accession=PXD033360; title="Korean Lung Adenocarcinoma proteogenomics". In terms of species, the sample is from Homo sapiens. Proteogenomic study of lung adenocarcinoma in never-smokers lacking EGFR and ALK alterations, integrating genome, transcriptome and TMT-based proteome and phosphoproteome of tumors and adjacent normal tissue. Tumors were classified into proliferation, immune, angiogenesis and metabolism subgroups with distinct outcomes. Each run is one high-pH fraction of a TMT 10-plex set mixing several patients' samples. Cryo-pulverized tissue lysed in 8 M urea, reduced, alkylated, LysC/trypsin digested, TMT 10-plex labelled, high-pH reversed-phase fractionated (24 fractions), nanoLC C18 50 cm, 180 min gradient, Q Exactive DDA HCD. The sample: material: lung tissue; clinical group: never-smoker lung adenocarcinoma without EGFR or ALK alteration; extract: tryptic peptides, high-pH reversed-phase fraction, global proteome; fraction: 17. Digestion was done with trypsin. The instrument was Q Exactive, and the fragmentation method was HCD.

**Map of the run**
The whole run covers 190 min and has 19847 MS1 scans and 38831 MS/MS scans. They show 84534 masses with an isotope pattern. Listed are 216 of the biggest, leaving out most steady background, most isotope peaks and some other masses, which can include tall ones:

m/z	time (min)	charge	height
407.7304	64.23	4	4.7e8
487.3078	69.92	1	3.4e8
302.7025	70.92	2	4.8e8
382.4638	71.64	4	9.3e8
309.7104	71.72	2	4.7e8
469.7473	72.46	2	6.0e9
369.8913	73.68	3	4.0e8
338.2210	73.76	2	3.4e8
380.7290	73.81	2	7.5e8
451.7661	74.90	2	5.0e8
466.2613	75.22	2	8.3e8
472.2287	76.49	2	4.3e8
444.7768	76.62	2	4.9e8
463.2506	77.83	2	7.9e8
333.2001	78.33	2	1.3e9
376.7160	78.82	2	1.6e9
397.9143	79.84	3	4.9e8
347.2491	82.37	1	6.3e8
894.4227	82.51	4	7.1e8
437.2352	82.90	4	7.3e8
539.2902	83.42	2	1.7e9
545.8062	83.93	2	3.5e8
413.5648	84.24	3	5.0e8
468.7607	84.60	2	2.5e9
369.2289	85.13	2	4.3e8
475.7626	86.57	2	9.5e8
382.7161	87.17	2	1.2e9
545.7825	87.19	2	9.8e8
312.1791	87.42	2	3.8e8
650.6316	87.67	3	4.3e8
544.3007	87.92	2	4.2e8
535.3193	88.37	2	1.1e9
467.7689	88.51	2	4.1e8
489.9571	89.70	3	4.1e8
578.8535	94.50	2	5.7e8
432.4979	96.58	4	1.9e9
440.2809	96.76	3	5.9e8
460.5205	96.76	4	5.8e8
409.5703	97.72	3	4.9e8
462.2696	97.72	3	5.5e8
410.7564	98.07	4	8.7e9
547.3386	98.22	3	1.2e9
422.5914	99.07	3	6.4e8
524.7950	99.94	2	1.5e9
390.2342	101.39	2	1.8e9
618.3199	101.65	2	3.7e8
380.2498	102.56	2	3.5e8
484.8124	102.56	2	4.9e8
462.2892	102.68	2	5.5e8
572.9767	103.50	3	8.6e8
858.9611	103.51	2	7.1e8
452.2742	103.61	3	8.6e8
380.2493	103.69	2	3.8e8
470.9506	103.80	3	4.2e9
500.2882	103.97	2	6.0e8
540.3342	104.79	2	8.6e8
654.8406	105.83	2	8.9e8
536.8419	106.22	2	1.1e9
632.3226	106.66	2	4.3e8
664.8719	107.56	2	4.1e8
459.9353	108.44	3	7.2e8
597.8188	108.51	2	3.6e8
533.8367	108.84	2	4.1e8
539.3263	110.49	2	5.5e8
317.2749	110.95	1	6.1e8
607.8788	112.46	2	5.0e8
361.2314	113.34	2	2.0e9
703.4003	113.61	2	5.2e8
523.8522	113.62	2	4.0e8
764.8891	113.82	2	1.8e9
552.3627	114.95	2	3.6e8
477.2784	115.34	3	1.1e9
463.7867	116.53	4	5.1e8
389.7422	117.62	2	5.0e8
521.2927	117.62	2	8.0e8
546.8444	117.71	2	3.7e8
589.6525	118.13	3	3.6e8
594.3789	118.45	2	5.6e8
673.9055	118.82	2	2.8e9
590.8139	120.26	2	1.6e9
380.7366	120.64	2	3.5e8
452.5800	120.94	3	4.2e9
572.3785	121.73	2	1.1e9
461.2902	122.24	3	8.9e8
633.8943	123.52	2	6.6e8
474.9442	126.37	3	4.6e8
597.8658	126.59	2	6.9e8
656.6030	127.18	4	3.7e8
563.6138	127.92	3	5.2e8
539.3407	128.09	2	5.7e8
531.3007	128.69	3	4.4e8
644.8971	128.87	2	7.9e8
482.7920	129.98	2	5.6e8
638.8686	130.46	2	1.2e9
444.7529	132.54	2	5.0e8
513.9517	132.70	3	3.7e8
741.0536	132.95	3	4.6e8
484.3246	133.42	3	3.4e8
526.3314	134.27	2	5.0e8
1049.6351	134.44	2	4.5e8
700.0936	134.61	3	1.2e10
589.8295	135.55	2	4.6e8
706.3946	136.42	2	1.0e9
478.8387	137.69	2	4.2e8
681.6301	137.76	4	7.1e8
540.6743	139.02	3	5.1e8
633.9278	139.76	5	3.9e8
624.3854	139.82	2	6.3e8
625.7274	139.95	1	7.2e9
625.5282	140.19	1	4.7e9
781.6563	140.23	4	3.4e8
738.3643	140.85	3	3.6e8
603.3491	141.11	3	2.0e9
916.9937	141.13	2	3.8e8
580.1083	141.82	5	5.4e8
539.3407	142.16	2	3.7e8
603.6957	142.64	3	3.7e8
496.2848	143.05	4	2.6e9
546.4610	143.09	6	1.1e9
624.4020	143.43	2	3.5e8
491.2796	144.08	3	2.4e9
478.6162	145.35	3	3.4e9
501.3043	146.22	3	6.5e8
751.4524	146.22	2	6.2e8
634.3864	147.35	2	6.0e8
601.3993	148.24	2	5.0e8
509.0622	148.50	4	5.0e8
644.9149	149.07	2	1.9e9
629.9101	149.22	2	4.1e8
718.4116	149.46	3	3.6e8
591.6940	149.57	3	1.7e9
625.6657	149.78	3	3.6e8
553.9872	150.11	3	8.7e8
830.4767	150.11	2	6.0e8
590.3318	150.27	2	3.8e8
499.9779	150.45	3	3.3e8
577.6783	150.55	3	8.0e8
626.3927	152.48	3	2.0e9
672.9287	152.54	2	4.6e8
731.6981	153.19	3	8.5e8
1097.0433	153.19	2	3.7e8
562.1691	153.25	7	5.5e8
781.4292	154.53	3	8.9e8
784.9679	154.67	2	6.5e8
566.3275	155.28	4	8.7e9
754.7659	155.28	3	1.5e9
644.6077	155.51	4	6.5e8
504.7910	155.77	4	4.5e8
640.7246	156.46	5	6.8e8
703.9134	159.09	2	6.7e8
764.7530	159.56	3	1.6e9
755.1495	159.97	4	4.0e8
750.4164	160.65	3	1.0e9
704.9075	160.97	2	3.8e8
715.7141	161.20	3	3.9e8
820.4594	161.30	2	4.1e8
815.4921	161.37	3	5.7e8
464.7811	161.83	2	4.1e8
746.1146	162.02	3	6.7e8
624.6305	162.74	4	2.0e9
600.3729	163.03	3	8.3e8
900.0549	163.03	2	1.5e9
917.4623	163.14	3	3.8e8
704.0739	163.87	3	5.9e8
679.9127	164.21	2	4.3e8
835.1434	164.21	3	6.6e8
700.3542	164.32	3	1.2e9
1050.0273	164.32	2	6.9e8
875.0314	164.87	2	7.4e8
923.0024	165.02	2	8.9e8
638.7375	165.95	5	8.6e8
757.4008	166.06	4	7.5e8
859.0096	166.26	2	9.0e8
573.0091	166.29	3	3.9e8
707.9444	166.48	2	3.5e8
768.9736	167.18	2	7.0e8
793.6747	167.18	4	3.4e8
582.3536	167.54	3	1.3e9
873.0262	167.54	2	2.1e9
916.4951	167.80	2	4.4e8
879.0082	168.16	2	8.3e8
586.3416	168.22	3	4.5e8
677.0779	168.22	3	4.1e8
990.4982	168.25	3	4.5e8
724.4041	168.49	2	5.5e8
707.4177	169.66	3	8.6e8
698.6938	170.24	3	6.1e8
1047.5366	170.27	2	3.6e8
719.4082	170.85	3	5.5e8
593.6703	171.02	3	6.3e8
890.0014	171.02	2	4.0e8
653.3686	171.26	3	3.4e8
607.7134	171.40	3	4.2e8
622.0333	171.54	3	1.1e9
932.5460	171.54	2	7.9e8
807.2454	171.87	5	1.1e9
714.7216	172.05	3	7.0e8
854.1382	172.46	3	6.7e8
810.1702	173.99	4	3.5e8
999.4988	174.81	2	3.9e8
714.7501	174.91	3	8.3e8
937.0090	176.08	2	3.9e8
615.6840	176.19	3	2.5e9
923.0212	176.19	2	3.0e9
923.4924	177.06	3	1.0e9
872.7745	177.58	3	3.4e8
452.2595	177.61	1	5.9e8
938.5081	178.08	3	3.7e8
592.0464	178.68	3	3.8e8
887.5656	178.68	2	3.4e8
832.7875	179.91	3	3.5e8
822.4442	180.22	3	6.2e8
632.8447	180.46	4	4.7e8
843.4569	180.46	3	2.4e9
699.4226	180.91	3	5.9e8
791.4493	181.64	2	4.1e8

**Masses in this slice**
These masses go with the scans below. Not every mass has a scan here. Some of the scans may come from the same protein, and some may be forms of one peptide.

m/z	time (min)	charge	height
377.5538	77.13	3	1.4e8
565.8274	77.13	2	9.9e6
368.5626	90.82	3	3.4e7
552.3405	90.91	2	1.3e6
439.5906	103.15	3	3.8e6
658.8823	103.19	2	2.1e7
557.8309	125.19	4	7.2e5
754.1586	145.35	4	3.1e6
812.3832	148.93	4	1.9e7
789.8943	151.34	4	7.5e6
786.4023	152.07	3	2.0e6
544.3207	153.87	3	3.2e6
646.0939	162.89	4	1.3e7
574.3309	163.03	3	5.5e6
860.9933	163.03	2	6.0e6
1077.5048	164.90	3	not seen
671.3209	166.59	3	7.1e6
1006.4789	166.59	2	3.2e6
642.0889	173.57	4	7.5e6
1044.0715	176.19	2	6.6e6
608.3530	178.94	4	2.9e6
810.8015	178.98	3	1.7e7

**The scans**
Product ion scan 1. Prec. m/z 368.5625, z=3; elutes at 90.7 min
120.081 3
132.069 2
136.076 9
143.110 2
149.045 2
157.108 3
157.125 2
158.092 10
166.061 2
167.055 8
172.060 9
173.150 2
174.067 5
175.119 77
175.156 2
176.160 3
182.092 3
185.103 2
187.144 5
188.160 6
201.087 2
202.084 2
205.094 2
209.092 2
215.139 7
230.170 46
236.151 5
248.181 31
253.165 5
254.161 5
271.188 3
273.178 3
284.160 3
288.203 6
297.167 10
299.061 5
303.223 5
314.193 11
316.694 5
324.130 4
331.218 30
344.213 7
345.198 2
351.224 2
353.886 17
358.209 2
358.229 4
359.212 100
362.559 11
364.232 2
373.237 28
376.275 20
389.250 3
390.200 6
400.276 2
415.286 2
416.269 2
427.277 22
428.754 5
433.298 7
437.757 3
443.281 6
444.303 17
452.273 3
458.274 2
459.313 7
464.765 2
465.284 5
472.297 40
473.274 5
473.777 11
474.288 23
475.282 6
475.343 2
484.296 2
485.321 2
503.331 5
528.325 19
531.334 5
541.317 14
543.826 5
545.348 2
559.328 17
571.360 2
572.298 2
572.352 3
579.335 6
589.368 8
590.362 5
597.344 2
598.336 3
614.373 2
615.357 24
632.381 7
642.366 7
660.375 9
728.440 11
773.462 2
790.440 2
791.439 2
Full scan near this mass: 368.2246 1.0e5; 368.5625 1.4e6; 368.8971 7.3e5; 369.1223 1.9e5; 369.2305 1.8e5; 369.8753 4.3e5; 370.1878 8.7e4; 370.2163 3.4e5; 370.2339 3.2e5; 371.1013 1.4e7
Annotated peaks: y1-H2O = 157.108, y1-NH3 = 158.092, y1 = 175.119, TL-CO internal = 187.144, TL internal = 215.139, cleaved tag = 230.170, y4²⁺ = 273.178, y2-NH3 = 314.193, y5²⁺ = 316.694, y2 = 331.218, b1 = 359.212, prec-H2O³⁺ = 362.559, y6-H2O²⁺ = 364.232, y6²⁺ = 373.237, y3-NH3 = 427.277, y3 = 444.303, STLR internal = 458.274, b6²⁺ = 465.284, b2 = 472.297, y4-NH3 = 528.325, a3 = 531.334, b3-H2O = 541.317, y4 = 545.348, b3 = 559.328, y5-H2O = 614.373, y5-NH3 = 615.357, y5 = 632.381, b4-H2O = 642.366, b4 = 660.375, y6-NH3 = 728.440, b5 = 773.462
Best match: [TMT6plex]-ELSTLRR
Probability: 0.99
From: Spectrin alpha chain, non-erythrocytic 1 (SPTAN1, Q13813)

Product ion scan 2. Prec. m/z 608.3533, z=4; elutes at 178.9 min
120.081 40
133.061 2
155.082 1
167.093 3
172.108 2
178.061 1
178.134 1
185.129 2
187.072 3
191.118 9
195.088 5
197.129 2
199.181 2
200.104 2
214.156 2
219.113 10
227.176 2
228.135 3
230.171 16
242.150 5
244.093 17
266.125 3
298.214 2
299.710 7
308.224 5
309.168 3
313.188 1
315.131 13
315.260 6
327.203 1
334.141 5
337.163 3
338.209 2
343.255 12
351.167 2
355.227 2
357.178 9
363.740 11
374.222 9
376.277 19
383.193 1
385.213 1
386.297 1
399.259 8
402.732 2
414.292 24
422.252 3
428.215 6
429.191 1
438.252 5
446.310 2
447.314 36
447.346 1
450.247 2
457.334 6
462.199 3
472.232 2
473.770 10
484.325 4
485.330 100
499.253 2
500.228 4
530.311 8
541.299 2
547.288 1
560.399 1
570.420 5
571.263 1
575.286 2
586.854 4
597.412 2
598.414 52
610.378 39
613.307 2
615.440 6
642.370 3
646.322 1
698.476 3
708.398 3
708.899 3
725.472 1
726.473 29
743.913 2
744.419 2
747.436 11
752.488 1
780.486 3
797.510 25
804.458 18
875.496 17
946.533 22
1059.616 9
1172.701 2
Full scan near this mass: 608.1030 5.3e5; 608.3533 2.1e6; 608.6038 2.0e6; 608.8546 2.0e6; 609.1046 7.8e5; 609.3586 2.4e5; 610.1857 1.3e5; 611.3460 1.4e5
Annotated peaks: immonium F = 120.081, GH-CO internal = 167.093, QA-CO internal = 172.108, AL internal = 185.129, AD internal = 187.072, AF-CO internal = 191.118, GH internal = 195.088, LI-CO internal = 199.181, QA internal = 200.104, LQ-CO internal = 214.156, AF internal = 219.113, LI internal = 227.176, cleaved tag = 230.171, LQ internal = 242.150, DQ internal = 244.093, AGH internal = 266.125, LIA internal = 298.214, ALQ internal = 313.188, ADQ internal = 315.131, a1 = 315.260, FAD internal = 334.141, AAGH internal = 337.163, b1 = 343.255, DQL internal = 357.178, y4²⁺ = 374.222, y1 = 376.277, a2 = 386.297, y5²⁺ = 402.732, b2 = 414.292, ADQL internal = 428.215, AGHY internal = 429.191, y6²⁺ = 438.252, y2 = 447.314, a3 = 457.334, FADQ internal = 462.199, y7²⁺ = 473.770, b3 = 485.330, y8²⁺ = 530.311, a4 = 570.420, y9²⁺ = 586.854, b4 = 598.414, y3 = 610.378, y10-NH3²⁺ = 642.370, a5 = 698.476, y11²⁺ = 708.398, y11²⁺ M+1 = 708.899, b5 = 726.473, y12²⁺ = 743.913, y12²⁺ M+1 = 744.419, y4 = 747.436, b6-NH3 = 780.486, b6 = 797.510, y5 = 804.458, y6 = 875.496, y7 = 946.533, y8 = 1059.616, y9 = 1172.701
Best match: [TMT6plex]-IAALQAFADQLIAAGHYAK[TMT6plex]
Probability: 0.99
From: Spectrin alpha chain, non-erythrocytic 1 (SPTAN1, Q13813)

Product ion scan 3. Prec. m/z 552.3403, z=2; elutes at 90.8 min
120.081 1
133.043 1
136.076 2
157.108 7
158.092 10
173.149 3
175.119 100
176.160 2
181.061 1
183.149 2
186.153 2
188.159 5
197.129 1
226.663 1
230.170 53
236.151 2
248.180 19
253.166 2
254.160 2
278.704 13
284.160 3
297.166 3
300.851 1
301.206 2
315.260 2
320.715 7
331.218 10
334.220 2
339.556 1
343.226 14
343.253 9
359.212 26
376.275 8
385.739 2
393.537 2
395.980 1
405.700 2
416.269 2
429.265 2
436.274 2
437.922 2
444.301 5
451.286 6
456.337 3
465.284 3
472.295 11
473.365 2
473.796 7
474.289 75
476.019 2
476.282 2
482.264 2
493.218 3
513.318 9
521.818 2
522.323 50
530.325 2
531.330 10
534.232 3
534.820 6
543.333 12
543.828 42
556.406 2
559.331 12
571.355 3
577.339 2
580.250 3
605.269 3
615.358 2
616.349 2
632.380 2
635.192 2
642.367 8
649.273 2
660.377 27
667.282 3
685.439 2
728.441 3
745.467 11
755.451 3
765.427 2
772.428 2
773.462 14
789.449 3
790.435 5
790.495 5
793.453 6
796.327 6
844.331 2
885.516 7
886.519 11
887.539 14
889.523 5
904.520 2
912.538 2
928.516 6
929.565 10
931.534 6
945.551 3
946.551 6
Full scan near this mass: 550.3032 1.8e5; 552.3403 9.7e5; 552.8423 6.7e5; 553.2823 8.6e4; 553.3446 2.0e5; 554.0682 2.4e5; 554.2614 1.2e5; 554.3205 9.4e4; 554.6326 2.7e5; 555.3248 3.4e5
Same neutral mass as scan 1, in a different charge state and at about the same time. Recurring here: scan 1's b3, b4, b5, b6²⁺, y1, y2, y3 and y5.
Annotated peaks: y1-H2O = 157.108, y1-NH3 = 158.092, y1 = 175.119, cleaved tag = 230.170, y2 = 331.218, b1 = 359.212, y3 = 444.301, b6²⁺ = 465.284, b2 = 472.295, a3 = 531.330, prec-H2O²⁺ = 543.333, prec-NH3²⁺ = 543.828, b3 = 559.331, y5-NH3 = 615.358, y5 = 632.380, b4-H2O = 642.367, b4 = 660.377, y6-NH3 = 728.441, y6 = 745.467, b5-H2O = 755.451, b5 = 773.462, b6-NH3 = 912.538, b6 = 929.565
Best match: [TMT6plex]-ELSTLRR
Probability: 0.95
From: Spectrin alpha chain, non-erythrocytic 1 (SPTAN1, Q13813)

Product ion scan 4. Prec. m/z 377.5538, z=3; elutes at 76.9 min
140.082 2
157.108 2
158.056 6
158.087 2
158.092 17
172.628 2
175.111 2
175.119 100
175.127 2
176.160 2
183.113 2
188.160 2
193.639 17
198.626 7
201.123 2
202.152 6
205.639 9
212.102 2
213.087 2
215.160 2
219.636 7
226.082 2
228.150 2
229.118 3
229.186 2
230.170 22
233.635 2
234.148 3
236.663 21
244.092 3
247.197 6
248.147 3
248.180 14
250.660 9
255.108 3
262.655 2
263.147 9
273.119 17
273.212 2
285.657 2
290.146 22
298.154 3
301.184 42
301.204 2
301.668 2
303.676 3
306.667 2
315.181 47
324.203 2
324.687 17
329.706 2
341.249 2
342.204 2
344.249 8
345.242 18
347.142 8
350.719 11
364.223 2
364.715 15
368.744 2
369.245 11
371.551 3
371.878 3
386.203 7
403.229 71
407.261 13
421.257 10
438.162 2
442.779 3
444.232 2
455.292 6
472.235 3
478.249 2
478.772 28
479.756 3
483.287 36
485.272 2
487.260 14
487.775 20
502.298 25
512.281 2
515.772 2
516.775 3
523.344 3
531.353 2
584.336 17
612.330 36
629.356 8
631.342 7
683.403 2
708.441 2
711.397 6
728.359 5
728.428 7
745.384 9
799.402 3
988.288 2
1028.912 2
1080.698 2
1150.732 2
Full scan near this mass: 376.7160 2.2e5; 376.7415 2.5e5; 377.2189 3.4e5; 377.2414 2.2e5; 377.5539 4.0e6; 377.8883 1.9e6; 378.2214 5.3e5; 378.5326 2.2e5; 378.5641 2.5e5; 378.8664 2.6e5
Annotated peaks: y1-H2O = 157.108, y1-NH3 = 158.092, y1 = 175.119, b1²⁺ = 193.639, EV-CO internal = 201.123, NE-H2O internal = 226.082, EV internal = 229.118, cleaved tag = 230.170, NE internal = 244.092, b2²⁺ = 250.660, y2-NH3 = 273.119, y2 = 290.146, b3-NH3²⁺ = 306.667, b3²⁺ = 315.181, EVL internal = 342.204, b4²⁺ = 364.715, prec-H2O³⁺ = 371.551, prec-NH3³⁺ = 371.878, y3-NH3 = 386.203, y3 = 403.229, b5²⁺ = 421.257, b6²⁺ = 478.772, b2-NH3 = 483.287, y4-NH3 = 485.272, y4 = 502.298, b3-NH3 = 612.330, b3 = 629.356, y5 = 631.342, b4-NH3 = 711.397, y6-NH3 = 728.359, b4 = 728.428, y6 = 745.384
Best match: [TMT6plex]-RNEVLDR
Probability: 0.99
From: Spectrin alpha chain, non-erythrocytic 1 (SPTAN1, Q13813)

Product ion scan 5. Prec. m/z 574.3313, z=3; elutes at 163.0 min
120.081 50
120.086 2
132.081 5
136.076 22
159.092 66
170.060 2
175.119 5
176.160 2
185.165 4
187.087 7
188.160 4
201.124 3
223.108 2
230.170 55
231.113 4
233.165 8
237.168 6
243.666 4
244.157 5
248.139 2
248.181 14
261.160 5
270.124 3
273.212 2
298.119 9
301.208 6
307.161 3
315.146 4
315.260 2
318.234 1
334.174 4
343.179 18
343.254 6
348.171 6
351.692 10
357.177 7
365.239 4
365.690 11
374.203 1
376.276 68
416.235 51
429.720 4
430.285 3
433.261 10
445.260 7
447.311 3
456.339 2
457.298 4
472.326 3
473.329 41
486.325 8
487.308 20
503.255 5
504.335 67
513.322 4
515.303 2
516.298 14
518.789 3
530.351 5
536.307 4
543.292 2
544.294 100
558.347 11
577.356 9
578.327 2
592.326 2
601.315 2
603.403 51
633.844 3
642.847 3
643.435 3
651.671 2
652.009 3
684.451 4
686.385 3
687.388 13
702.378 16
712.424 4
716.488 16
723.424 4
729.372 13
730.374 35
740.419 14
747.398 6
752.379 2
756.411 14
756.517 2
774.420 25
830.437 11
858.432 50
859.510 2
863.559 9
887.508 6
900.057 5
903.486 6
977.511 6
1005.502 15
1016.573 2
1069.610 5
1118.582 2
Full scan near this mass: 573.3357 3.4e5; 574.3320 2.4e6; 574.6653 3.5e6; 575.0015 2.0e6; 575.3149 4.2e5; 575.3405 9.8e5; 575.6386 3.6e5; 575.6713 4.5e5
Annotated peaks: immonium F = 120.081, immonium W = 159.092, cleaved tag = 230.170, FL-CO internal = 233.165, y2-NH3²⁺ = 244.157, FL internal = 261.160, a1 = 273.212, b1 = 301.208, QW internal = 315.146, y1 = 376.276, b2 = 416.235, y2-H2O = 486.325, y2-NH3 = 487.308, y2 = 504.335, a3 = 516.298, b3 = 544.294, y3 = 603.403, y9-NH3²⁺ = 702.378, y4 = 716.488, b4 = 730.374, a5 = 830.437, b5 = 858.432, y5 = 863.559, a6 = 977.511, b6 = 1005.502, b7 = 1118.582
Best match: [TMT6plex]-ADQWQFLVQK[TMT6plex]
Probability: 0.99
From: Spectrin alpha chain, non-erythrocytic 1 (SPTAN1, Q13813)

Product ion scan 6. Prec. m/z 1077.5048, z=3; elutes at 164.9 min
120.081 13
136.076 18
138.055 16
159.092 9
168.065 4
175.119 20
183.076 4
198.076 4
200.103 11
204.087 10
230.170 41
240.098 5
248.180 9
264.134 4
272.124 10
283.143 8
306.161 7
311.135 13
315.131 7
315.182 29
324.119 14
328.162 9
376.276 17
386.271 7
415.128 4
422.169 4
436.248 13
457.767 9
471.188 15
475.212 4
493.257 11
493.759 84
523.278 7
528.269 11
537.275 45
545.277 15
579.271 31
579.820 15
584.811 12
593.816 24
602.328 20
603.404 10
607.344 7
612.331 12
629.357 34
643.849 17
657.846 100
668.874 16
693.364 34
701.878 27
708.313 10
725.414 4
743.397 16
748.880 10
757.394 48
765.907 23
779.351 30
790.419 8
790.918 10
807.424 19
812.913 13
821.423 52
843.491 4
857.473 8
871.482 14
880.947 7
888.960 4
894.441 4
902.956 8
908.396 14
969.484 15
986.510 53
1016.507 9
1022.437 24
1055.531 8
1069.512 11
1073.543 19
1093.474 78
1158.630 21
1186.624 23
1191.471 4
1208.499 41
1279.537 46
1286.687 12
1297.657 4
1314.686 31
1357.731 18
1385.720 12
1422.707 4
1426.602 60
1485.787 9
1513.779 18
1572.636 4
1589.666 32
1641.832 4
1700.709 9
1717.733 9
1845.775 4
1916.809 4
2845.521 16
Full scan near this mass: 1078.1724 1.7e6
Annotated peaks: immonium F = 120.081, immonium Y = 136.076, immonium W = 159.092, y1 = 175.119, QA internal = 200.103, cleaved tag = 230.170, y2 = 306.161, ANE internal = 315.131, b3²⁺ = 315.182, QAQ internal = 328.162, b1 = 386.271, b5²⁺ = 436.248, y3-NH3 = 475.212, b6²⁺ = 493.759, b7-H2O²⁺ = 528.269, b7²⁺ = 537.275, y4 = 579.271, b8-H2O²⁺ = 584.811, b8²⁺ = 593.816, b3-NH3 = 612.331, b3 = 629.357, b9²⁺ = 657.846, b10²⁺ = 693.364, y5 = 708.313, b4-NH3 = 725.414, b11-NH3²⁺ = 748.880, b11²⁺ = 757.394, y6 = 779.351, b12-NH3²⁺ = 812.913, b12²⁺ = 821.423, a5 = 843.491, b5 = 871.482, b13-NH3²⁺ = 894.441, b13²⁺ = 902.956, y7 = 908.396, b6-NH3 = 969.484, b6 = 986.510, y8 = 1022.437, b7-H2O = 1055.531, b16²⁺ = 1069.512, b7 = 1073.543, y9 = 1093.474, a8 = 1158.630, b8 = 1186.624, y10-NH3 = 1191.471, y10 = 1208.499, y11 = 1279.537, a9 = 1286.687, b9-NH3 = 1297.657, b9 = 1314.686, a10 = 1357.731, b10 = 1385.720, y12 = 1426.602, a11 = 1485.787, b11 = 1513.779, y13-NH3 = 1572.636, y13 = 1589.666, b12 = 1641.832, y14-NH3 = 1700.709, y14 = 1717.733, y15 = 1845.775, y16 = 1916.809
Best match: [TMT6plex]-RQDLEDSLQAQQYFADANEAESWMR
Probability: 0.99
From: Spectrin alpha chain, non-erythrocytic 1 (SPTAN1, Q13813)

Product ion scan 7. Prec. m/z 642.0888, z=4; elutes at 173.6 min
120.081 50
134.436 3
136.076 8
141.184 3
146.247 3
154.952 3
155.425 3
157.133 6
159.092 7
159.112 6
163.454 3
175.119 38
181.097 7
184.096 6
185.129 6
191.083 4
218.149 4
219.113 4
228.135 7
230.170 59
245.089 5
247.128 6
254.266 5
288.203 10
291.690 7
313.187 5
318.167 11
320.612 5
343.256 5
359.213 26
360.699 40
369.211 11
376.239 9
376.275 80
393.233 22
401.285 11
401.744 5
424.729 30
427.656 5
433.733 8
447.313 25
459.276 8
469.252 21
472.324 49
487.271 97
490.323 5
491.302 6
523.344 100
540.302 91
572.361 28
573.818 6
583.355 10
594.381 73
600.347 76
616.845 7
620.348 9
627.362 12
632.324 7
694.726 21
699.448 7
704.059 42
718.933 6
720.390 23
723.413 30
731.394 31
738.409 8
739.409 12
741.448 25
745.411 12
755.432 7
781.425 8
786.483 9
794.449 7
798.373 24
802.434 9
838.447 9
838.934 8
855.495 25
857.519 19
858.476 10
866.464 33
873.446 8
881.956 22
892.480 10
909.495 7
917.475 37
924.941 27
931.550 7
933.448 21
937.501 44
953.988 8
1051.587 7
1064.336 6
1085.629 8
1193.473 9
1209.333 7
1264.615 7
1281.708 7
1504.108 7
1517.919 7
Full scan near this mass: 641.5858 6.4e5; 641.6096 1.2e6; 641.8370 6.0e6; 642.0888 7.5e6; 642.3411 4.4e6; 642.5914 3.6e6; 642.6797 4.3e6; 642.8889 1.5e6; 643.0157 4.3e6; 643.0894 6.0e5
Annotated peaks: immonium F = 120.081, y1 = 175.119, cleaved tag = 230.170, y2 = 288.203, QAL internal = 313.187, b1 = 359.213, y3 = 401.285, a2 = 459.276, y4 = 472.324, b2 = 487.271, a3 = 572.361, y5-NH3 = 583.355, y6 = 699.448, y13²⁺ = 723.413, b4 = 731.394, y7 = 786.483, b5 = 802.434, y15²⁺ = 838.447, y8 = 857.519, y16-NH3²⁺ = 873.446, y16²⁺ = 881.956, y17²⁺ = 917.475, b15-NH3²⁺ = 924.941, b15²⁺ = 933.448, y10 = 1085.629
Best match: [TMT6plex]-EQLMASDDFGRDLASVQALLR isolated at M+1
Probability: 0.99
From: Spectrin alpha chain, non-erythrocytic 1 (SPTAN1, Q13813)

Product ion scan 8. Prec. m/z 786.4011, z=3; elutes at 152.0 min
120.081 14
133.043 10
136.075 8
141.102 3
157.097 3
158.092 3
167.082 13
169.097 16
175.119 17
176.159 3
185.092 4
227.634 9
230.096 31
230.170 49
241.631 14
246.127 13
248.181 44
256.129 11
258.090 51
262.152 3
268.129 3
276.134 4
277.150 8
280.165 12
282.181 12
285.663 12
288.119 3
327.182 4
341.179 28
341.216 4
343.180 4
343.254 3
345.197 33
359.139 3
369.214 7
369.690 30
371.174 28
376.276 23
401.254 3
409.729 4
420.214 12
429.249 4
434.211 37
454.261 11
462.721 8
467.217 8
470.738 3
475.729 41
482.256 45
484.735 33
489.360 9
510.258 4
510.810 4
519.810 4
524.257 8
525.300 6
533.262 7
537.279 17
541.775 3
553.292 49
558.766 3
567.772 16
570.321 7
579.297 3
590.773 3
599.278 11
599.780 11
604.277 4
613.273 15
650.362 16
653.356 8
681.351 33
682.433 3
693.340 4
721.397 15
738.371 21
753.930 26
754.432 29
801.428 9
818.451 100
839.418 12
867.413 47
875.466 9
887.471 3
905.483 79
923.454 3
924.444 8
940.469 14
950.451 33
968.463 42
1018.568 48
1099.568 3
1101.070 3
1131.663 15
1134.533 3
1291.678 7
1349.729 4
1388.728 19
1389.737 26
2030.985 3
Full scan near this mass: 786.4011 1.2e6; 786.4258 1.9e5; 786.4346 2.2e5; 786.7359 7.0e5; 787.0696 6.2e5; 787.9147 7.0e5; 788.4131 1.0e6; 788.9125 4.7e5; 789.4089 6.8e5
Annotated peaks: immonium F = 120.081, immonium C(cam) = 133.043, PA-CO internal = 141.102, SP-CO internal = 157.097, y1-NH3 = 158.092, SP-H2O internal = 167.082, PA internal = 169.097, y1 = 175.119, SP internal = 185.092, PC[Carbamidomethyl]-CO internal = 230.096, cleaved tag = 230.170, b2²⁺ = 241.631, SPA internal = 256.129, PC[Carbamidomethyl] internal = 258.090, y2 = 262.152, FQ internal = 276.134, b3²⁺ = 277.150, PAL internal = 282.181, GET internal = 288.119, b4²⁺ = 341.179, b1 = 345.197, TPC[Carbamidomethyl] internal = 359.139, LSPA internal = 369.214, b5²⁺ = 369.690, PC[Carbamidomethyl]L internal = 371.174, y7²⁺ = 409.729, PALF internal = 429.249, b6²⁺ = 434.211, a2 = 454.261, b7-H2O²⁺ = 475.729, b2 = 482.256, b7²⁺ = 484.735, b8-H2O²⁺ = 524.257, a3 = 525.300, b8²⁺ = 533.262, y4 = 537.279, b3 = 553.292, b9-H2O²⁺ = 604.277, b9²⁺ = 613.273, y5 = 650.362, a4 = 653.356, b4 = 681.351, y6 = 721.397, b5 = 738.371, y7-NH3 = 801.428, y7 = 818.451, a6 = 839.418, b6 = 867.413, y8-H2O = 887.471, y8 = 905.483, a7 = 940.469, b7-H2O = 950.451, b7 = 968.463, y9 = 1018.568, y11 = 1291.678, y12 = 1388.728, y12 M+1 = 1389.737
Best match: [TMT6plex]-DHAQGETPC[Carbamidomethyl]LLSPALFQSR isolated at M+1
Probability: 0.99
From: Protein-associating with the carboxyl-terminal domain of ezrin (SCYL3, Q8IZE3)

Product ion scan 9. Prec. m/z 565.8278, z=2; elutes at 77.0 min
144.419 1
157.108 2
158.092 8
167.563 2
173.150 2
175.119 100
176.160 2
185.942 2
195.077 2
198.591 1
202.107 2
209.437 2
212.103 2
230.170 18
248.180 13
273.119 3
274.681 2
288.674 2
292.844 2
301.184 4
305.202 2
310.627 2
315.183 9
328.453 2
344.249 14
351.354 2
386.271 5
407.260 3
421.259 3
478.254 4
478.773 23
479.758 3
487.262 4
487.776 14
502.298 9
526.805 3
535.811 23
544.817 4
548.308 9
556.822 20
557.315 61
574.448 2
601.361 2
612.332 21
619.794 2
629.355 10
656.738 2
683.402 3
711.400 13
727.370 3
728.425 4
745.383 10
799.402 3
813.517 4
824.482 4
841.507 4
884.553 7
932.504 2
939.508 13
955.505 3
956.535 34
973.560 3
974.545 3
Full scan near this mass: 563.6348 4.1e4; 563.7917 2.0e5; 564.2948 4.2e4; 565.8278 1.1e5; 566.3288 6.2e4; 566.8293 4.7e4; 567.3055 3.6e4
The same neutral mass as scan 4, in a different charge state and at about the same time. Shared peaks include that scan's b3, b4, b5²⁺, b6²⁺, y1, y4 and y6.
Annotated peaks: y1-H2O = 157.108, y1-NH3 = 158.092, y1 = 175.119, cleaved tag = 230.170, y2-NH3 = 273.119, b1 = 386.271, b5²⁺ = 421.259, b6²⁺ = 478.773, y4 = 502.298, prec-H2O²⁺ = 556.822, prec-NH3²⁺ = 557.315, a3 = 601.361, b3-NH3 = 612.332, b3 = 629.355, b4-NH3 = 711.400, y6-H2O = 727.370, b4 = 728.425, y6 = 745.383, a5 = 813.517, b5-NH3 = 824.482, b5 = 841.507, b6-NH3 = 939.508, b6 = 956.535
Best match: [TMT6plex]-RNEVLDR
Probability: 0.80
Runners-up: none of these, 0.20
From: Spectrin alpha chain, non-erythrocytic 1 (SPTAN1, Q13813), if the peptide is right

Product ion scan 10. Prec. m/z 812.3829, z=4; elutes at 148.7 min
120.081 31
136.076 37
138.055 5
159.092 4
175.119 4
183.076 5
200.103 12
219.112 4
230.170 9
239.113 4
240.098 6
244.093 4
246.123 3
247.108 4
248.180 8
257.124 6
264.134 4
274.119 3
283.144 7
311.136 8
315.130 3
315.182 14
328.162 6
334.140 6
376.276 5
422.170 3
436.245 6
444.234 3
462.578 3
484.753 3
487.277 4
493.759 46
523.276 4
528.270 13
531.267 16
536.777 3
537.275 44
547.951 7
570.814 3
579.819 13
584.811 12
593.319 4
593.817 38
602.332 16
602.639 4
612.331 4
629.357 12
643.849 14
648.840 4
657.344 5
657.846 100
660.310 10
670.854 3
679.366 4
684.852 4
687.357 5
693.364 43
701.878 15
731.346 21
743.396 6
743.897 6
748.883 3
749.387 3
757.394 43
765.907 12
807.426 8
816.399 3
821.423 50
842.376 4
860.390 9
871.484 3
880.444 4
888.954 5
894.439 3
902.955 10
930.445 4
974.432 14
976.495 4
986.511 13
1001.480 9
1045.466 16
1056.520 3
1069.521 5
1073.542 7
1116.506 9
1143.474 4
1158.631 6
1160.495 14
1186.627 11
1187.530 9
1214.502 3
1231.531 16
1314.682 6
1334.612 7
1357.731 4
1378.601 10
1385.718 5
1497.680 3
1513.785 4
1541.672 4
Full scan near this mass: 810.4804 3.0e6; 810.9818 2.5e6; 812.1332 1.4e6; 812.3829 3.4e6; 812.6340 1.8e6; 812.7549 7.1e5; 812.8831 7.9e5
Compared with scan 6, this peptide measures about 16.01 Da heavier. The peaks in common include that scan's b10, b10²⁺, b11, b11²⁺, b12²⁺, b13²⁺, b16²⁺ and y1.
Annotated peaks: immonium F = 120.081, immonium Y = 136.076, immonium W = 159.092, y1 = 175.119, QA internal = 200.103, FA internal = 219.112, cleaved tag = 230.170, QD internal = 244.093, SW-CO internal = 246.123, QQ internal = 257.124, SW internal = 274.119, YF-CO internal = 283.144, YF internal = 311.136, ANE internal = 315.130, b3²⁺ = 315.182, QAQ internal = 328.162, FAD internal = 334.140, b5²⁺ = 436.245, y3-CH4SO = 444.234, b6-H2O²⁺ = 484.753, b6²⁺ = 493.759, b7-H2O²⁺ = 528.270, y4-CH4SO = 531.267, b7²⁺ = 537.275, b8-H2O²⁺ = 584.811, b8²⁺ = 593.817, b3-NH3 = 612.331, b3 = 629.357, b9-H2O²⁺ = 648.840, b9²⁺ = 657.846, y5-CH4SO = 660.310, b10-NH3²⁺ = 684.852, b10²⁺ = 693.364, y6-CH4SO = 731.346, b11-NH3²⁺ = 748.883, b11-NH3²⁺ M+1 = 749.387, b11²⁺ = 757.394, b12²⁺ = 821.423, y7-CH4SO = 860.390, b5 = 871.484, b13-NH3²⁺ = 894.439, b13²⁺ = 902.955, y8-CH4SO = 974.432, b14²⁺ = 976.495, b6 = 986.511, y9-CH4SO = 1045.466, b7-NH3 = 1056.520, b16²⁺ = 1069.521, b7 = 1073.542, a8 = 1158.631, y10-CH4SO = 1160.495, b8 = 1186.627, y11-CH4SO = 1231.531, b9 = 1314.682, a10 = 1357.731, y12-CH4SO = 1378.601, b10 = 1385.718, b11 = 1513.785, y13-CH4SO = 1541.672
Best match: [TMT6plex]-RQDLEDSLQAQQYFADANEAESWM[Oxidation]R
Probability: 0.99
From: Spectrin alpha chain, non-erythrocytic 1 (SPTAN1, Q13813)

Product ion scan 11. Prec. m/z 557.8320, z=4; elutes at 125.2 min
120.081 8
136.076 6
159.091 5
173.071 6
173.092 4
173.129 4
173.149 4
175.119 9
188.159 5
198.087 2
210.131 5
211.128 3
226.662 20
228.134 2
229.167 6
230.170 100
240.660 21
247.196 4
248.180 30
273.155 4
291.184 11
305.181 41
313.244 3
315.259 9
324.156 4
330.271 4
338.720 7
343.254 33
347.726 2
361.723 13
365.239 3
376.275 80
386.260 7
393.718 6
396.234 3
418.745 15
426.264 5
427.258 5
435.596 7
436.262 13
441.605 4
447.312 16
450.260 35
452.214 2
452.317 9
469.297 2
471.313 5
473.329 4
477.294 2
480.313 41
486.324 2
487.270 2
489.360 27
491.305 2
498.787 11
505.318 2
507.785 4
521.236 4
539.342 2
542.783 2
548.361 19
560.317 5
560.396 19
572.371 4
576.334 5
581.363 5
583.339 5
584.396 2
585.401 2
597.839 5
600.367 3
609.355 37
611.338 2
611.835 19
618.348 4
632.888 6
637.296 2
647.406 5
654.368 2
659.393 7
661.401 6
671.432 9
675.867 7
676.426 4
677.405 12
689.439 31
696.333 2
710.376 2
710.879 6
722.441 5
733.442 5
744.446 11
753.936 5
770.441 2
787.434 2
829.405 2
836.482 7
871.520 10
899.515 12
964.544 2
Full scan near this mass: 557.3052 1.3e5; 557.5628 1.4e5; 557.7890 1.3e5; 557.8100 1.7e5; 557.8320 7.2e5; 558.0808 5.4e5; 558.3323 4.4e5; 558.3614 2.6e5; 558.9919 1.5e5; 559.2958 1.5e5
Annotated peaks: immonium W = 159.091, LN internal = 228.134, cleaved tag = 230.170, b2²⁺ = 240.660, b3²⁺ = 305.181, a1 = 315.259, b1 = 343.254, b4²⁺ = 361.723, y1 = 376.275, b5²⁺ = 418.745, a2 = 452.317, b2 = 480.313, QK[TMT6plex] internal = 486.324, y2 = 489.360, y3 = 560.396, K[TMT6plex]W[Dioxidation] internal = 576.334, a3 = 581.363, NQK[TMT6plex] internal = 600.367, b3 = 609.355, b11³⁺ = 618.348, y6²⁺ = 632.888, b7²⁺ = 661.401, y4-H2O = 671.432, y4 = 689.439, b4 = 722.441, y8²⁺ = 753.936, b8²⁺ = 770.441, b5 = 836.482, b6 = 964.544
Best match: [TMT6plex]-LHELNQK[TMT6plex]W[Dioxidation]EALK[TMT6plex]
Probability: 0.90
From: Spectrin alpha chain, non-erythrocytic 1 (SPTAN1, Q13813)

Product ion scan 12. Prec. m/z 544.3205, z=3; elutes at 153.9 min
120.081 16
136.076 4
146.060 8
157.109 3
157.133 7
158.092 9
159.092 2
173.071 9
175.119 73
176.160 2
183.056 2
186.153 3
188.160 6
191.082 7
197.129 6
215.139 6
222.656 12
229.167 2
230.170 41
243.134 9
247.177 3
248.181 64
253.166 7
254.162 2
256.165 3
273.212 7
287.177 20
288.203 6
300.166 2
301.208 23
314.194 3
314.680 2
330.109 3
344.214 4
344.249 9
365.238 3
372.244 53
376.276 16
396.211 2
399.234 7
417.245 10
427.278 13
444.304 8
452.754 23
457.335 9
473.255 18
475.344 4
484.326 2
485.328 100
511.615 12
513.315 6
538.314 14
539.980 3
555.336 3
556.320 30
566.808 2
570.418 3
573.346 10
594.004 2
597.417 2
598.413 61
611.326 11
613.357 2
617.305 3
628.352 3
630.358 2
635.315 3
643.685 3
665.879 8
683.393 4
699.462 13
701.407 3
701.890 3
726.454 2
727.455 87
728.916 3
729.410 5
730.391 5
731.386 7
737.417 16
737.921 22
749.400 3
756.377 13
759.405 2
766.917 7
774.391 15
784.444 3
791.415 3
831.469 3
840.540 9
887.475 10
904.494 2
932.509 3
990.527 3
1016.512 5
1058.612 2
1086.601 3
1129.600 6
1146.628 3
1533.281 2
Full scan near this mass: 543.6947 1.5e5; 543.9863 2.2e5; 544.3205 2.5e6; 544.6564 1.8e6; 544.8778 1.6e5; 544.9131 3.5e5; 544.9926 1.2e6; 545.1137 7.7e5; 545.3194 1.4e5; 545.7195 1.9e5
Annotated peaks: y1-H2O = 157.109, y1-NH3 = 158.092, immonium W = 159.092, y1 = 175.119, LE-CO internal = 215.139, y3²⁺ = 222.656, cleaved tag = 230.170, LE internal = 243.134, a1 = 273.212, y4²⁺ = 287.177, b1 = 301.208, y2-NH3 = 314.194, a2 = 344.249, b2 = 372.244, y5²⁺ = 396.211, ELR internal = 399.234, y3-NH3 = 427.278, y3 = 444.304, y6²⁺ = 452.754, a3 = 457.335, b3 = 485.328, prec-H2O³⁺ = 538.314, y4-H2O = 555.336, y4-NH3 = 556.320, a4 = 570.418, y4 = 573.346, b4 = 598.413, W[Dioxidation]ELR internal = 617.305, y9²⁺ = 630.358, y10²⁺ = 665.879, a5 = 699.462, b5 = 727.455, b10²⁺ = 728.916, y5-NH3 = 774.391, y5 = 791.415, b6 = 840.540, y6-NH3 = 887.475, y6 = 904.494, y7-NH3 = 1016.512, b7 = 1058.612, y8-NH3 = 1129.600, y8 = 1146.628
Best match: [TMT6plex]-AALLELW[Dioxidation]ELRR
Probability: 0.90
From: Spectrin alpha chain, non-erythrocytic 1 (SPTAN1, Q13813)

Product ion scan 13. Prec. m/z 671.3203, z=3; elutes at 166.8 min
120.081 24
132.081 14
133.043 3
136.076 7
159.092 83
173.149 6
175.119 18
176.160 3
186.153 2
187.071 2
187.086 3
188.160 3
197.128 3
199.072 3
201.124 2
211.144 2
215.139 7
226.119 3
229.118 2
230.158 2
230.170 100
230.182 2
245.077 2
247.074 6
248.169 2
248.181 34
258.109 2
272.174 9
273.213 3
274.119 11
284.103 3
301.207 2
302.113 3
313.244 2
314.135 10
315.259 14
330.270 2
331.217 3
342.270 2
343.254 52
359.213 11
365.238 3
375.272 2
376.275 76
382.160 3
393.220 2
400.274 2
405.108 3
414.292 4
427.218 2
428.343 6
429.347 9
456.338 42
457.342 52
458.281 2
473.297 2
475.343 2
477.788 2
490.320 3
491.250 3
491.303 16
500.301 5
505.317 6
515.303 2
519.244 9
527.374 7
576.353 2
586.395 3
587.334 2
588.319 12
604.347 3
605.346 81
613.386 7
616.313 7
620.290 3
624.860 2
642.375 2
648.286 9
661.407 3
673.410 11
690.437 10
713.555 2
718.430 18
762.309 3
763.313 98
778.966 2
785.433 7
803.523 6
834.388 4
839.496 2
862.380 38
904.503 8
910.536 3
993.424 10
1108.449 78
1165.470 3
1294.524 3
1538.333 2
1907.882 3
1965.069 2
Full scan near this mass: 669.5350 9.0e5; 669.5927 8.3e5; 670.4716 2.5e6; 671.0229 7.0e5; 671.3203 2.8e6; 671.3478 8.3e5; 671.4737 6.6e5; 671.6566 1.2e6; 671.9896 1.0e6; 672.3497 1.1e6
Annotated peaks: immonium C(cam) = 133.043, immonium W = 159.092, cleaved tag = 230.170, ED internal = 245.077, MD internal = 247.074, DW-CO internal = 274.119, DW internal = 302.113, a1 = 331.217, b1 = 359.213, y1 = 376.275, C[Carbamidomethyl]ED internal = 405.108, y2-H2O = 473.297, a2 = 491.250, y2 = 491.303, b2 = 519.244, y3-H2O = 587.334, y3-NH3 = 588.319, y3 = 605.346, a3 = 620.290, b3 = 648.286, y4 = 718.430, b4 = 763.313, a5 = 834.388, b5 = 862.380, y5 = 904.503, b6 = 993.424, b7 = 1108.449, b8 = 1294.524
Best match: [TMT6plex]-EC[Carbamidomethyl]EDVMDWINDK[TMT6plex]
Probability: 0.99
From: Spectrin alpha chain, non-erythrocytic 1 (SPTAN1, Q13813)

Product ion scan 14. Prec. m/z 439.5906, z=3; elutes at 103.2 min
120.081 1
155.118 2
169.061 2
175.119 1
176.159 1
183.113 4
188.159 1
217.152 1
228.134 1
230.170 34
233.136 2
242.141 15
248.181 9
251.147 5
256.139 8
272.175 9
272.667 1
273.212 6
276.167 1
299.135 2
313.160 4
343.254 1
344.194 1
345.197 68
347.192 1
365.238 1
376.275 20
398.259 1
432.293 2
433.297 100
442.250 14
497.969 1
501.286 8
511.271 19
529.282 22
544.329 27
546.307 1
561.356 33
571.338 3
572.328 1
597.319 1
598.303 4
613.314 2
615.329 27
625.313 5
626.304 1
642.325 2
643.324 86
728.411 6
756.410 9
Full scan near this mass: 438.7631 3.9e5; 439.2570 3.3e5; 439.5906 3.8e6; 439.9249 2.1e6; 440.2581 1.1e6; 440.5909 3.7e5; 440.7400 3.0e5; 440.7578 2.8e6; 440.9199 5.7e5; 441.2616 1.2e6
Annotated peaks: y2²⁺ = 217.152, NL internal = 228.134, cleaved tag = 230.170, y3-NH3²⁺ = 272.667, PSN internal = 299.135, b1 = 345.197, y1 = 376.275, y2 = 433.297, b2 = 442.250, a3 = 501.286, b3-H2O = 511.271, b3 = 529.282, y3-NH3 = 544.329, y3 = 561.356, a4 = 615.329, b4-H2O = 625.313, b4-NH3 = 626.304, b4 = 643.324, a5 = 728.411, b5 = 756.410
Best match: [TMT6plex]-DPSNLQGK[TMT6plex]
Probability: 0.99
From: Spectrin alpha chain, non-erythrocytic 1 (SPTAN1, Q13813)

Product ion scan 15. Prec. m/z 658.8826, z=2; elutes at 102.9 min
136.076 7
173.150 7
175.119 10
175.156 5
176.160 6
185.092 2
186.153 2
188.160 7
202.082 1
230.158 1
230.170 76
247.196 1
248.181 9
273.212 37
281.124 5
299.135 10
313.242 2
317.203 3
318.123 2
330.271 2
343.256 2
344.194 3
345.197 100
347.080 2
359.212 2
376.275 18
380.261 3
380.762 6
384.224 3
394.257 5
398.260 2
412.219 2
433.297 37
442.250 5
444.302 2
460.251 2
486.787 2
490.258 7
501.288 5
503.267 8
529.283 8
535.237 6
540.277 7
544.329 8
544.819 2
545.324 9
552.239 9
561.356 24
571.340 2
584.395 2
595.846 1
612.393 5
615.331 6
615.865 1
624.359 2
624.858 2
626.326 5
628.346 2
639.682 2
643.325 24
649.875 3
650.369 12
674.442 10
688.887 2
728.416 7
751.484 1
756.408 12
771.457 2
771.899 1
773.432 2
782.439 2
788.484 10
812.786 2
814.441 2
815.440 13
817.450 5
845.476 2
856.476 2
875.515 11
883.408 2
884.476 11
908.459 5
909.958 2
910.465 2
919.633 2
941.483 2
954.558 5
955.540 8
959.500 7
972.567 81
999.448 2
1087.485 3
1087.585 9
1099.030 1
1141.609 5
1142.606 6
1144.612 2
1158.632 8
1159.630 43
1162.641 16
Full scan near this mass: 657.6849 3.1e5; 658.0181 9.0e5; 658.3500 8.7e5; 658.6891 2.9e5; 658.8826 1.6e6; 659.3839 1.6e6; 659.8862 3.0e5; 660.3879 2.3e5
Same neutral mass as scan 14, in a different charge state and at about the same time. The peaks in common include that scan's b1, b2, b3, b4, b5, y1, y2 and y3.
Annotated peaks: PS internal = 185.092, SN internal = 202.082, cleaved tag = 230.170, PSN-H2O internal = 281.124, PSN internal = 299.135, a1 = 317.203, b1 = 345.197, y1 = 376.275, PSNL internal = 412.219, y2 = 433.297, b2 = 442.250, y7²⁺ = 486.787, a3 = 501.288, b3 = 529.283, PSNLQ internal = 540.277, y3-NH3 = 544.329, y3 = 561.356, a4 = 615.331, b4 = 643.325, prec-H2O²⁺ = 649.875, prec-NH3²⁺ = 650.369, y4 = 674.442, a5 = 728.416, b5 = 756.408, y5-NH3 = 771.457, y5 = 788.484, a6 = 856.476, y6 = 875.515, b6 = 884.476, b7 = 941.483, y7-H2O = 954.558, y7-NH3 = 955.540, y7 = 972.567
Best match: [TMT6plex]-DPSNLQGK[TMT6plex]
Probability: 0.99
From: Spectrin alpha chain, non-erythrocytic 1 (SPTAN1, Q13813)

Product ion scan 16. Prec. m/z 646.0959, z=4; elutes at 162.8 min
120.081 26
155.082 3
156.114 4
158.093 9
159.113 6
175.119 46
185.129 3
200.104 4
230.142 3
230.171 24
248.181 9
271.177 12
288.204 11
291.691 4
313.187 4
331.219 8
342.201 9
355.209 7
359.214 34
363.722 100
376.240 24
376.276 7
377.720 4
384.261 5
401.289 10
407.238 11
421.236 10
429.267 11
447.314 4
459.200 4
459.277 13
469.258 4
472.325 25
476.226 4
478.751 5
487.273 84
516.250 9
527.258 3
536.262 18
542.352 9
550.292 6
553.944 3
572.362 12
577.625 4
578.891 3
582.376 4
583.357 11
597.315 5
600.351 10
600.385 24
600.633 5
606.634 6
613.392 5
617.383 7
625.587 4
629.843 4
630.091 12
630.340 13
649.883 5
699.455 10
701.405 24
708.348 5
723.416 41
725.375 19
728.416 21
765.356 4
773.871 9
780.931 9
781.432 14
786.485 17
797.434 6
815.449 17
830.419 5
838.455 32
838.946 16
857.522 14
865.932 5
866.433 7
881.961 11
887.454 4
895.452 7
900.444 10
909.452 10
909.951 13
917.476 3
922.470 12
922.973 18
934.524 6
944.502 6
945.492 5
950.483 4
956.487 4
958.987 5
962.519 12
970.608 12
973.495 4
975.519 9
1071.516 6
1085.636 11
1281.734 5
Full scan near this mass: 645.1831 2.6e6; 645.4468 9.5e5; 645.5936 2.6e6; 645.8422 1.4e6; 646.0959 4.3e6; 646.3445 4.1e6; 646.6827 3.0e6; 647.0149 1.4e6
Annotated peaks: immonium F = 120.081, y1-NH3 = 158.093, y1 = 175.119, LA internal = 185.129, QA internal = 200.104, cleaved tag = 230.171, y2-NH3 = 271.177, y2 = 288.204, QAL internal = 313.187, a1 = 331.219, b1 = 359.214, y3-NH3 = 384.261, y3 = 401.289, y8²⁺ = 429.267, a2 = 459.277, b2-H2O = 469.258, y4 = 472.325, DFGR internal = 476.226, b2 = 487.273, a3 = 572.362, y5-NH3 = 583.357, b3 = 600.351, y5 = 600.385, prec-CH4SO⁴⁺ = 629.843, prec-CH4SO⁴⁺ M+1 = 630.091, prec-CH4SO⁴⁺ M+2 = 630.340, y12²⁺ = 649.883, y6 = 699.455, y13²⁺ = 723.416, y14²⁺ = 780.931, y14²⁺ M+1 = 781.432, y7 = 786.485, y8 = 857.522, y16²⁺ = 881.961, b6-H2O = 887.454, y17²⁺ = 917.476, b7-CH4SO = 956.487, y9 = 970.608, b8-CH4SO = 1071.516, y10 = 1085.636, y12-NH3 = 1281.734
Best match: [TMT6plex]-EQLM[Oxidation]ASDDFGRDLASVQALLR isolated at M+1
Probability: 0.90
From: Spectrin alpha chain, non-erythrocytic 1 (SPTAN1, Q13813)

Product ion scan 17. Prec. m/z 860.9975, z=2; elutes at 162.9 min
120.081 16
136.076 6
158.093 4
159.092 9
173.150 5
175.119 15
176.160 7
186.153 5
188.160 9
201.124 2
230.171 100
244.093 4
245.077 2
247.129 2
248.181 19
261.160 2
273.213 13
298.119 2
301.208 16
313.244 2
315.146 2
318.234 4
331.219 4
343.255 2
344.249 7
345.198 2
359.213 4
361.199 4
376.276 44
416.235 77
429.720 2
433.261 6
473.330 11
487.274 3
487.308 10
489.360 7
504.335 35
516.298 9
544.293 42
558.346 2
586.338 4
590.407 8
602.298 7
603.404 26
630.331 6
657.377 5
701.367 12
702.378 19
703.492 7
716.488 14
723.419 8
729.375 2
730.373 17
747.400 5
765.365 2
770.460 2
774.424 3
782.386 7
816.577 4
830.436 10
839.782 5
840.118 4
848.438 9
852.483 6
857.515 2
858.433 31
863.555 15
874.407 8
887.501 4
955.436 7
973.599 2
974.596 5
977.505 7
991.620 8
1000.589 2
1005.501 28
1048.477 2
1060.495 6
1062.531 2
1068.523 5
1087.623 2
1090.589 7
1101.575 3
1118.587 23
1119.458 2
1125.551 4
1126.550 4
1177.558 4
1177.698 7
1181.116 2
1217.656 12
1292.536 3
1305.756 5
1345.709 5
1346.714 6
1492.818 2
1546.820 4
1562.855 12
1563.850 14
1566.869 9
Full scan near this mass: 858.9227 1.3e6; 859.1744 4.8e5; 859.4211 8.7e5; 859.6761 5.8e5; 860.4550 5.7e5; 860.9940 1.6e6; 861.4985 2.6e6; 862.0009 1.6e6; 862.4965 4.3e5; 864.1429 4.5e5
The same neutral mass as scan 5, at another charge and at about the same time. Recurring here: that scan's b5, b6, b7, y1, y2, y3, y4 and y5.
Annotated peaks: immonium F = 120.081, immonium W = 159.092, cleaved tag = 230.171, DQ internal = 244.093, FL internal = 261.160, a1 = 273.213, b1 = 301.208, QW internal = 315.146, y1 = 376.276, b2 = 416.235, y2-NH3 = 487.308, y2 = 504.335, a3 = 516.298, b3 = 544.293, y3 = 603.404, y9-NH3²⁺ = 702.378, y4 = 716.488, b4 = 730.373, a5 = 830.436, prec-NH3²⁺ = 852.483, b5 = 858.433, y5 = 863.555, y6-NH3 = 974.596, a6 = 977.505, y6 = 991.620, b6 = 1005.501, a7 = 1090.589, b7 = 1118.587, y7 = 1177.698, b8 = 1217.656, y8 = 1305.756, b9 = 1345.709, b9 M+1 = 1346.714
Best match: [TMT6plex]-ADQWQFLVQK[TMT6plex]
Probability: 0.90
From: Spectrin alpha chain, non-erythrocytic 1 (SPTAN1, Q13813)

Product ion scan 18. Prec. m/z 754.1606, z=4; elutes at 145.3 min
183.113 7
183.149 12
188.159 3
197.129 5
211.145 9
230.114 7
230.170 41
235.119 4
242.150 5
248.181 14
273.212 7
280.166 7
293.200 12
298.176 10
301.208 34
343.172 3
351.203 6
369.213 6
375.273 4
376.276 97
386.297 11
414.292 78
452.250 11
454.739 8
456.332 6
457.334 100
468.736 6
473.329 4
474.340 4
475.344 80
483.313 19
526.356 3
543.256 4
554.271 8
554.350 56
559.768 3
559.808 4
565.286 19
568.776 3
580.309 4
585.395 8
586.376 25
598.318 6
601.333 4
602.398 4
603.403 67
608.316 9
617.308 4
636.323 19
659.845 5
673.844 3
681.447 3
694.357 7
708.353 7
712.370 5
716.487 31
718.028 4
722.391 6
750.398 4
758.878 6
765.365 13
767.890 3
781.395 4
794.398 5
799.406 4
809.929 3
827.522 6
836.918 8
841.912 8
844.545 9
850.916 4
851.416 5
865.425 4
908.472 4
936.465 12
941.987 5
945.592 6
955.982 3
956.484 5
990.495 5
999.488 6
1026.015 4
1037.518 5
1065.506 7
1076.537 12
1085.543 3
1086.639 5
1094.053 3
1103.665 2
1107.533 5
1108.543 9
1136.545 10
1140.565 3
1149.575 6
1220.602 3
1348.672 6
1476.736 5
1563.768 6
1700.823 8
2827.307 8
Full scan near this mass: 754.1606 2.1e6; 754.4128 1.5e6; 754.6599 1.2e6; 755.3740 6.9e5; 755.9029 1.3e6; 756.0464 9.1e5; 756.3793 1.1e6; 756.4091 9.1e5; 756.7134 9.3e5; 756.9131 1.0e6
Annotated peaks: PL-CO internal = 183.149, PL internal = 211.145, TQ internal = 230.114, cleaved tag = 230.170, HP internal = 235.119, LQ internal = 242.150, a1 = 273.212, PLS-H2O internal = 280.166, PLS internal = 298.176, b1 = 301.208, ADR internal = 343.172, PLSA internal = 369.213, y1 = 376.276, a2 = 386.297, b2 = 414.292, y2-H2O = 457.334, y2 = 475.344, b8²⁺ = 554.271, b3 = 565.286, y3-H2O = 585.395, y3-NH3 = 586.376, PLSATQ internal = 598.318, y3 = 603.403, b4 = 636.323, y4 = 716.487, b5 = 765.365, y5-NH3 = 827.522, b13-H2O²⁺ = 841.912, y5 = 844.545, b13²⁺ = 850.916, b13²⁺ M+1 = 851.416, y6 = 945.592, b15²⁺ = 955.982, b15²⁺ M+1 = 956.484, b16-H2O²⁺ = 990.495, b17-H2O²⁺ = 1026.015, b18-H2O²⁺ = 1076.537, b18²⁺ = 1085.543, y8-NH3 = 1086.639, y8 = 1103.665, b8 = 1107.533, b19-H2O²⁺ = 1140.565, b19²⁺ = 1149.575, b10 = 1348.672, b11 = 1476.736, b12 = 1563.768, b13 = 1700.823
Best match: [TMT6plex]-ALC[Trioxidation]AEADRLQQSHPLSATQIQVK[TMT6plex]
Probability: 0.90
From: Spectrin alpha chain, non-erythrocytic 1 (SPTAN1, Q13813)

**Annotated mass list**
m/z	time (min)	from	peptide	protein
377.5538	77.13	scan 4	[TMT6plex]-RNEVLDR	SPTAN1
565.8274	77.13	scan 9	[TMT6plex]-RNEVLDR (uncertain)	SPTAN1, if the peptide is right
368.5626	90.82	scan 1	[TMT6plex]-ELSTLRR	SPTAN1
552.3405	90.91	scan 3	[TMT6plex]-ELSTLRR	SPTAN1
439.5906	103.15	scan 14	[TMT6plex]-DPSNLQGK[TMT6plex]	SPTAN1
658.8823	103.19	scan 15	[TMT6plex]-DPSNLQGK[TMT6plex]	SPTAN1
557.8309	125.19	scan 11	[TMT6plex]-LHELNQK[TMT6plex]W[Dioxidation]EALK[TMT6plex]	SPTAN1
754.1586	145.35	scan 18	[TMT6plex]-ALC[Trioxidation]AEADRLQQSHPLSATQIQVK[TMT6plex]	SPTAN1
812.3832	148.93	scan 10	[TMT6plex]-RQDLEDSLQAQQYFADANEAESWM[Oxidation]R	SPTAN1
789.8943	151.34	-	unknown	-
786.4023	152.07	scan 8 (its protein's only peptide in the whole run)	[TMT6plex]-DHAQGETPC[Carbamidomethyl]LLSPALFQSR isolated at M+1	SCYL3 (rests on one peptide)
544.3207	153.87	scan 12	[TMT6plex]-AALLELW[Dioxidation]ELRR	SPTAN1
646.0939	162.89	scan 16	[TMT6plex]-EQLM[Oxidation]ASDDFGRDLASVQALLR isolated at M+1	SPTAN1
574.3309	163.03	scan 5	[TMT6plex]-ADQWQFLVQK[TMT6plex]	SPTAN1
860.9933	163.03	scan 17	[TMT6plex]-ADQWQFLVQK[TMT6plex]	SPTAN1
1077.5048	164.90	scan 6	[TMT6plex]-RQDLEDSLQAQQYFADANEAESWMR	SPTAN1
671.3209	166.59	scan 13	[TMT6plex]-EC[Carbamidomethyl]EDVMDWINDK[TMT6plex]	SPTAN1
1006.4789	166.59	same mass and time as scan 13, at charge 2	[TMT6plex]-EC[Carbamidomethyl]EDVMDWINDK[TMT6plex]	SPTAN1
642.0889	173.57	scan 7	[TMT6plex]-EQLMASDDFGRDLASVQALLR isolated at M+1	SPTAN1
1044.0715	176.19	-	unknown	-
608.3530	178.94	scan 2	[TMT6plex]-IAALQAFADQLIAAGHYAK[TMT6plex]	SPTAN1
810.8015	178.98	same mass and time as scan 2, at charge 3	[TMT6plex]-IAALQAFADQLIAAGHYAK[TMT6plex]	SPTAN1

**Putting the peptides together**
- Scans 1, 2, 3, 4, 5, 6, 7, 10, 11, 12, 13, 14, 15, 16, 17 and 18: 11 peptides of Spectrin alpha chain, non-erythrocytic 1 (SPTAN1, Q13813). These scans cover residues 31-37, 157-168, 275-295, 313-335, 450-460, 603-610, 865-876, 883-907, 1501-1519, 1526-1532 and 1637-1646 of its 2472 residues. Scan 9 may belong here too.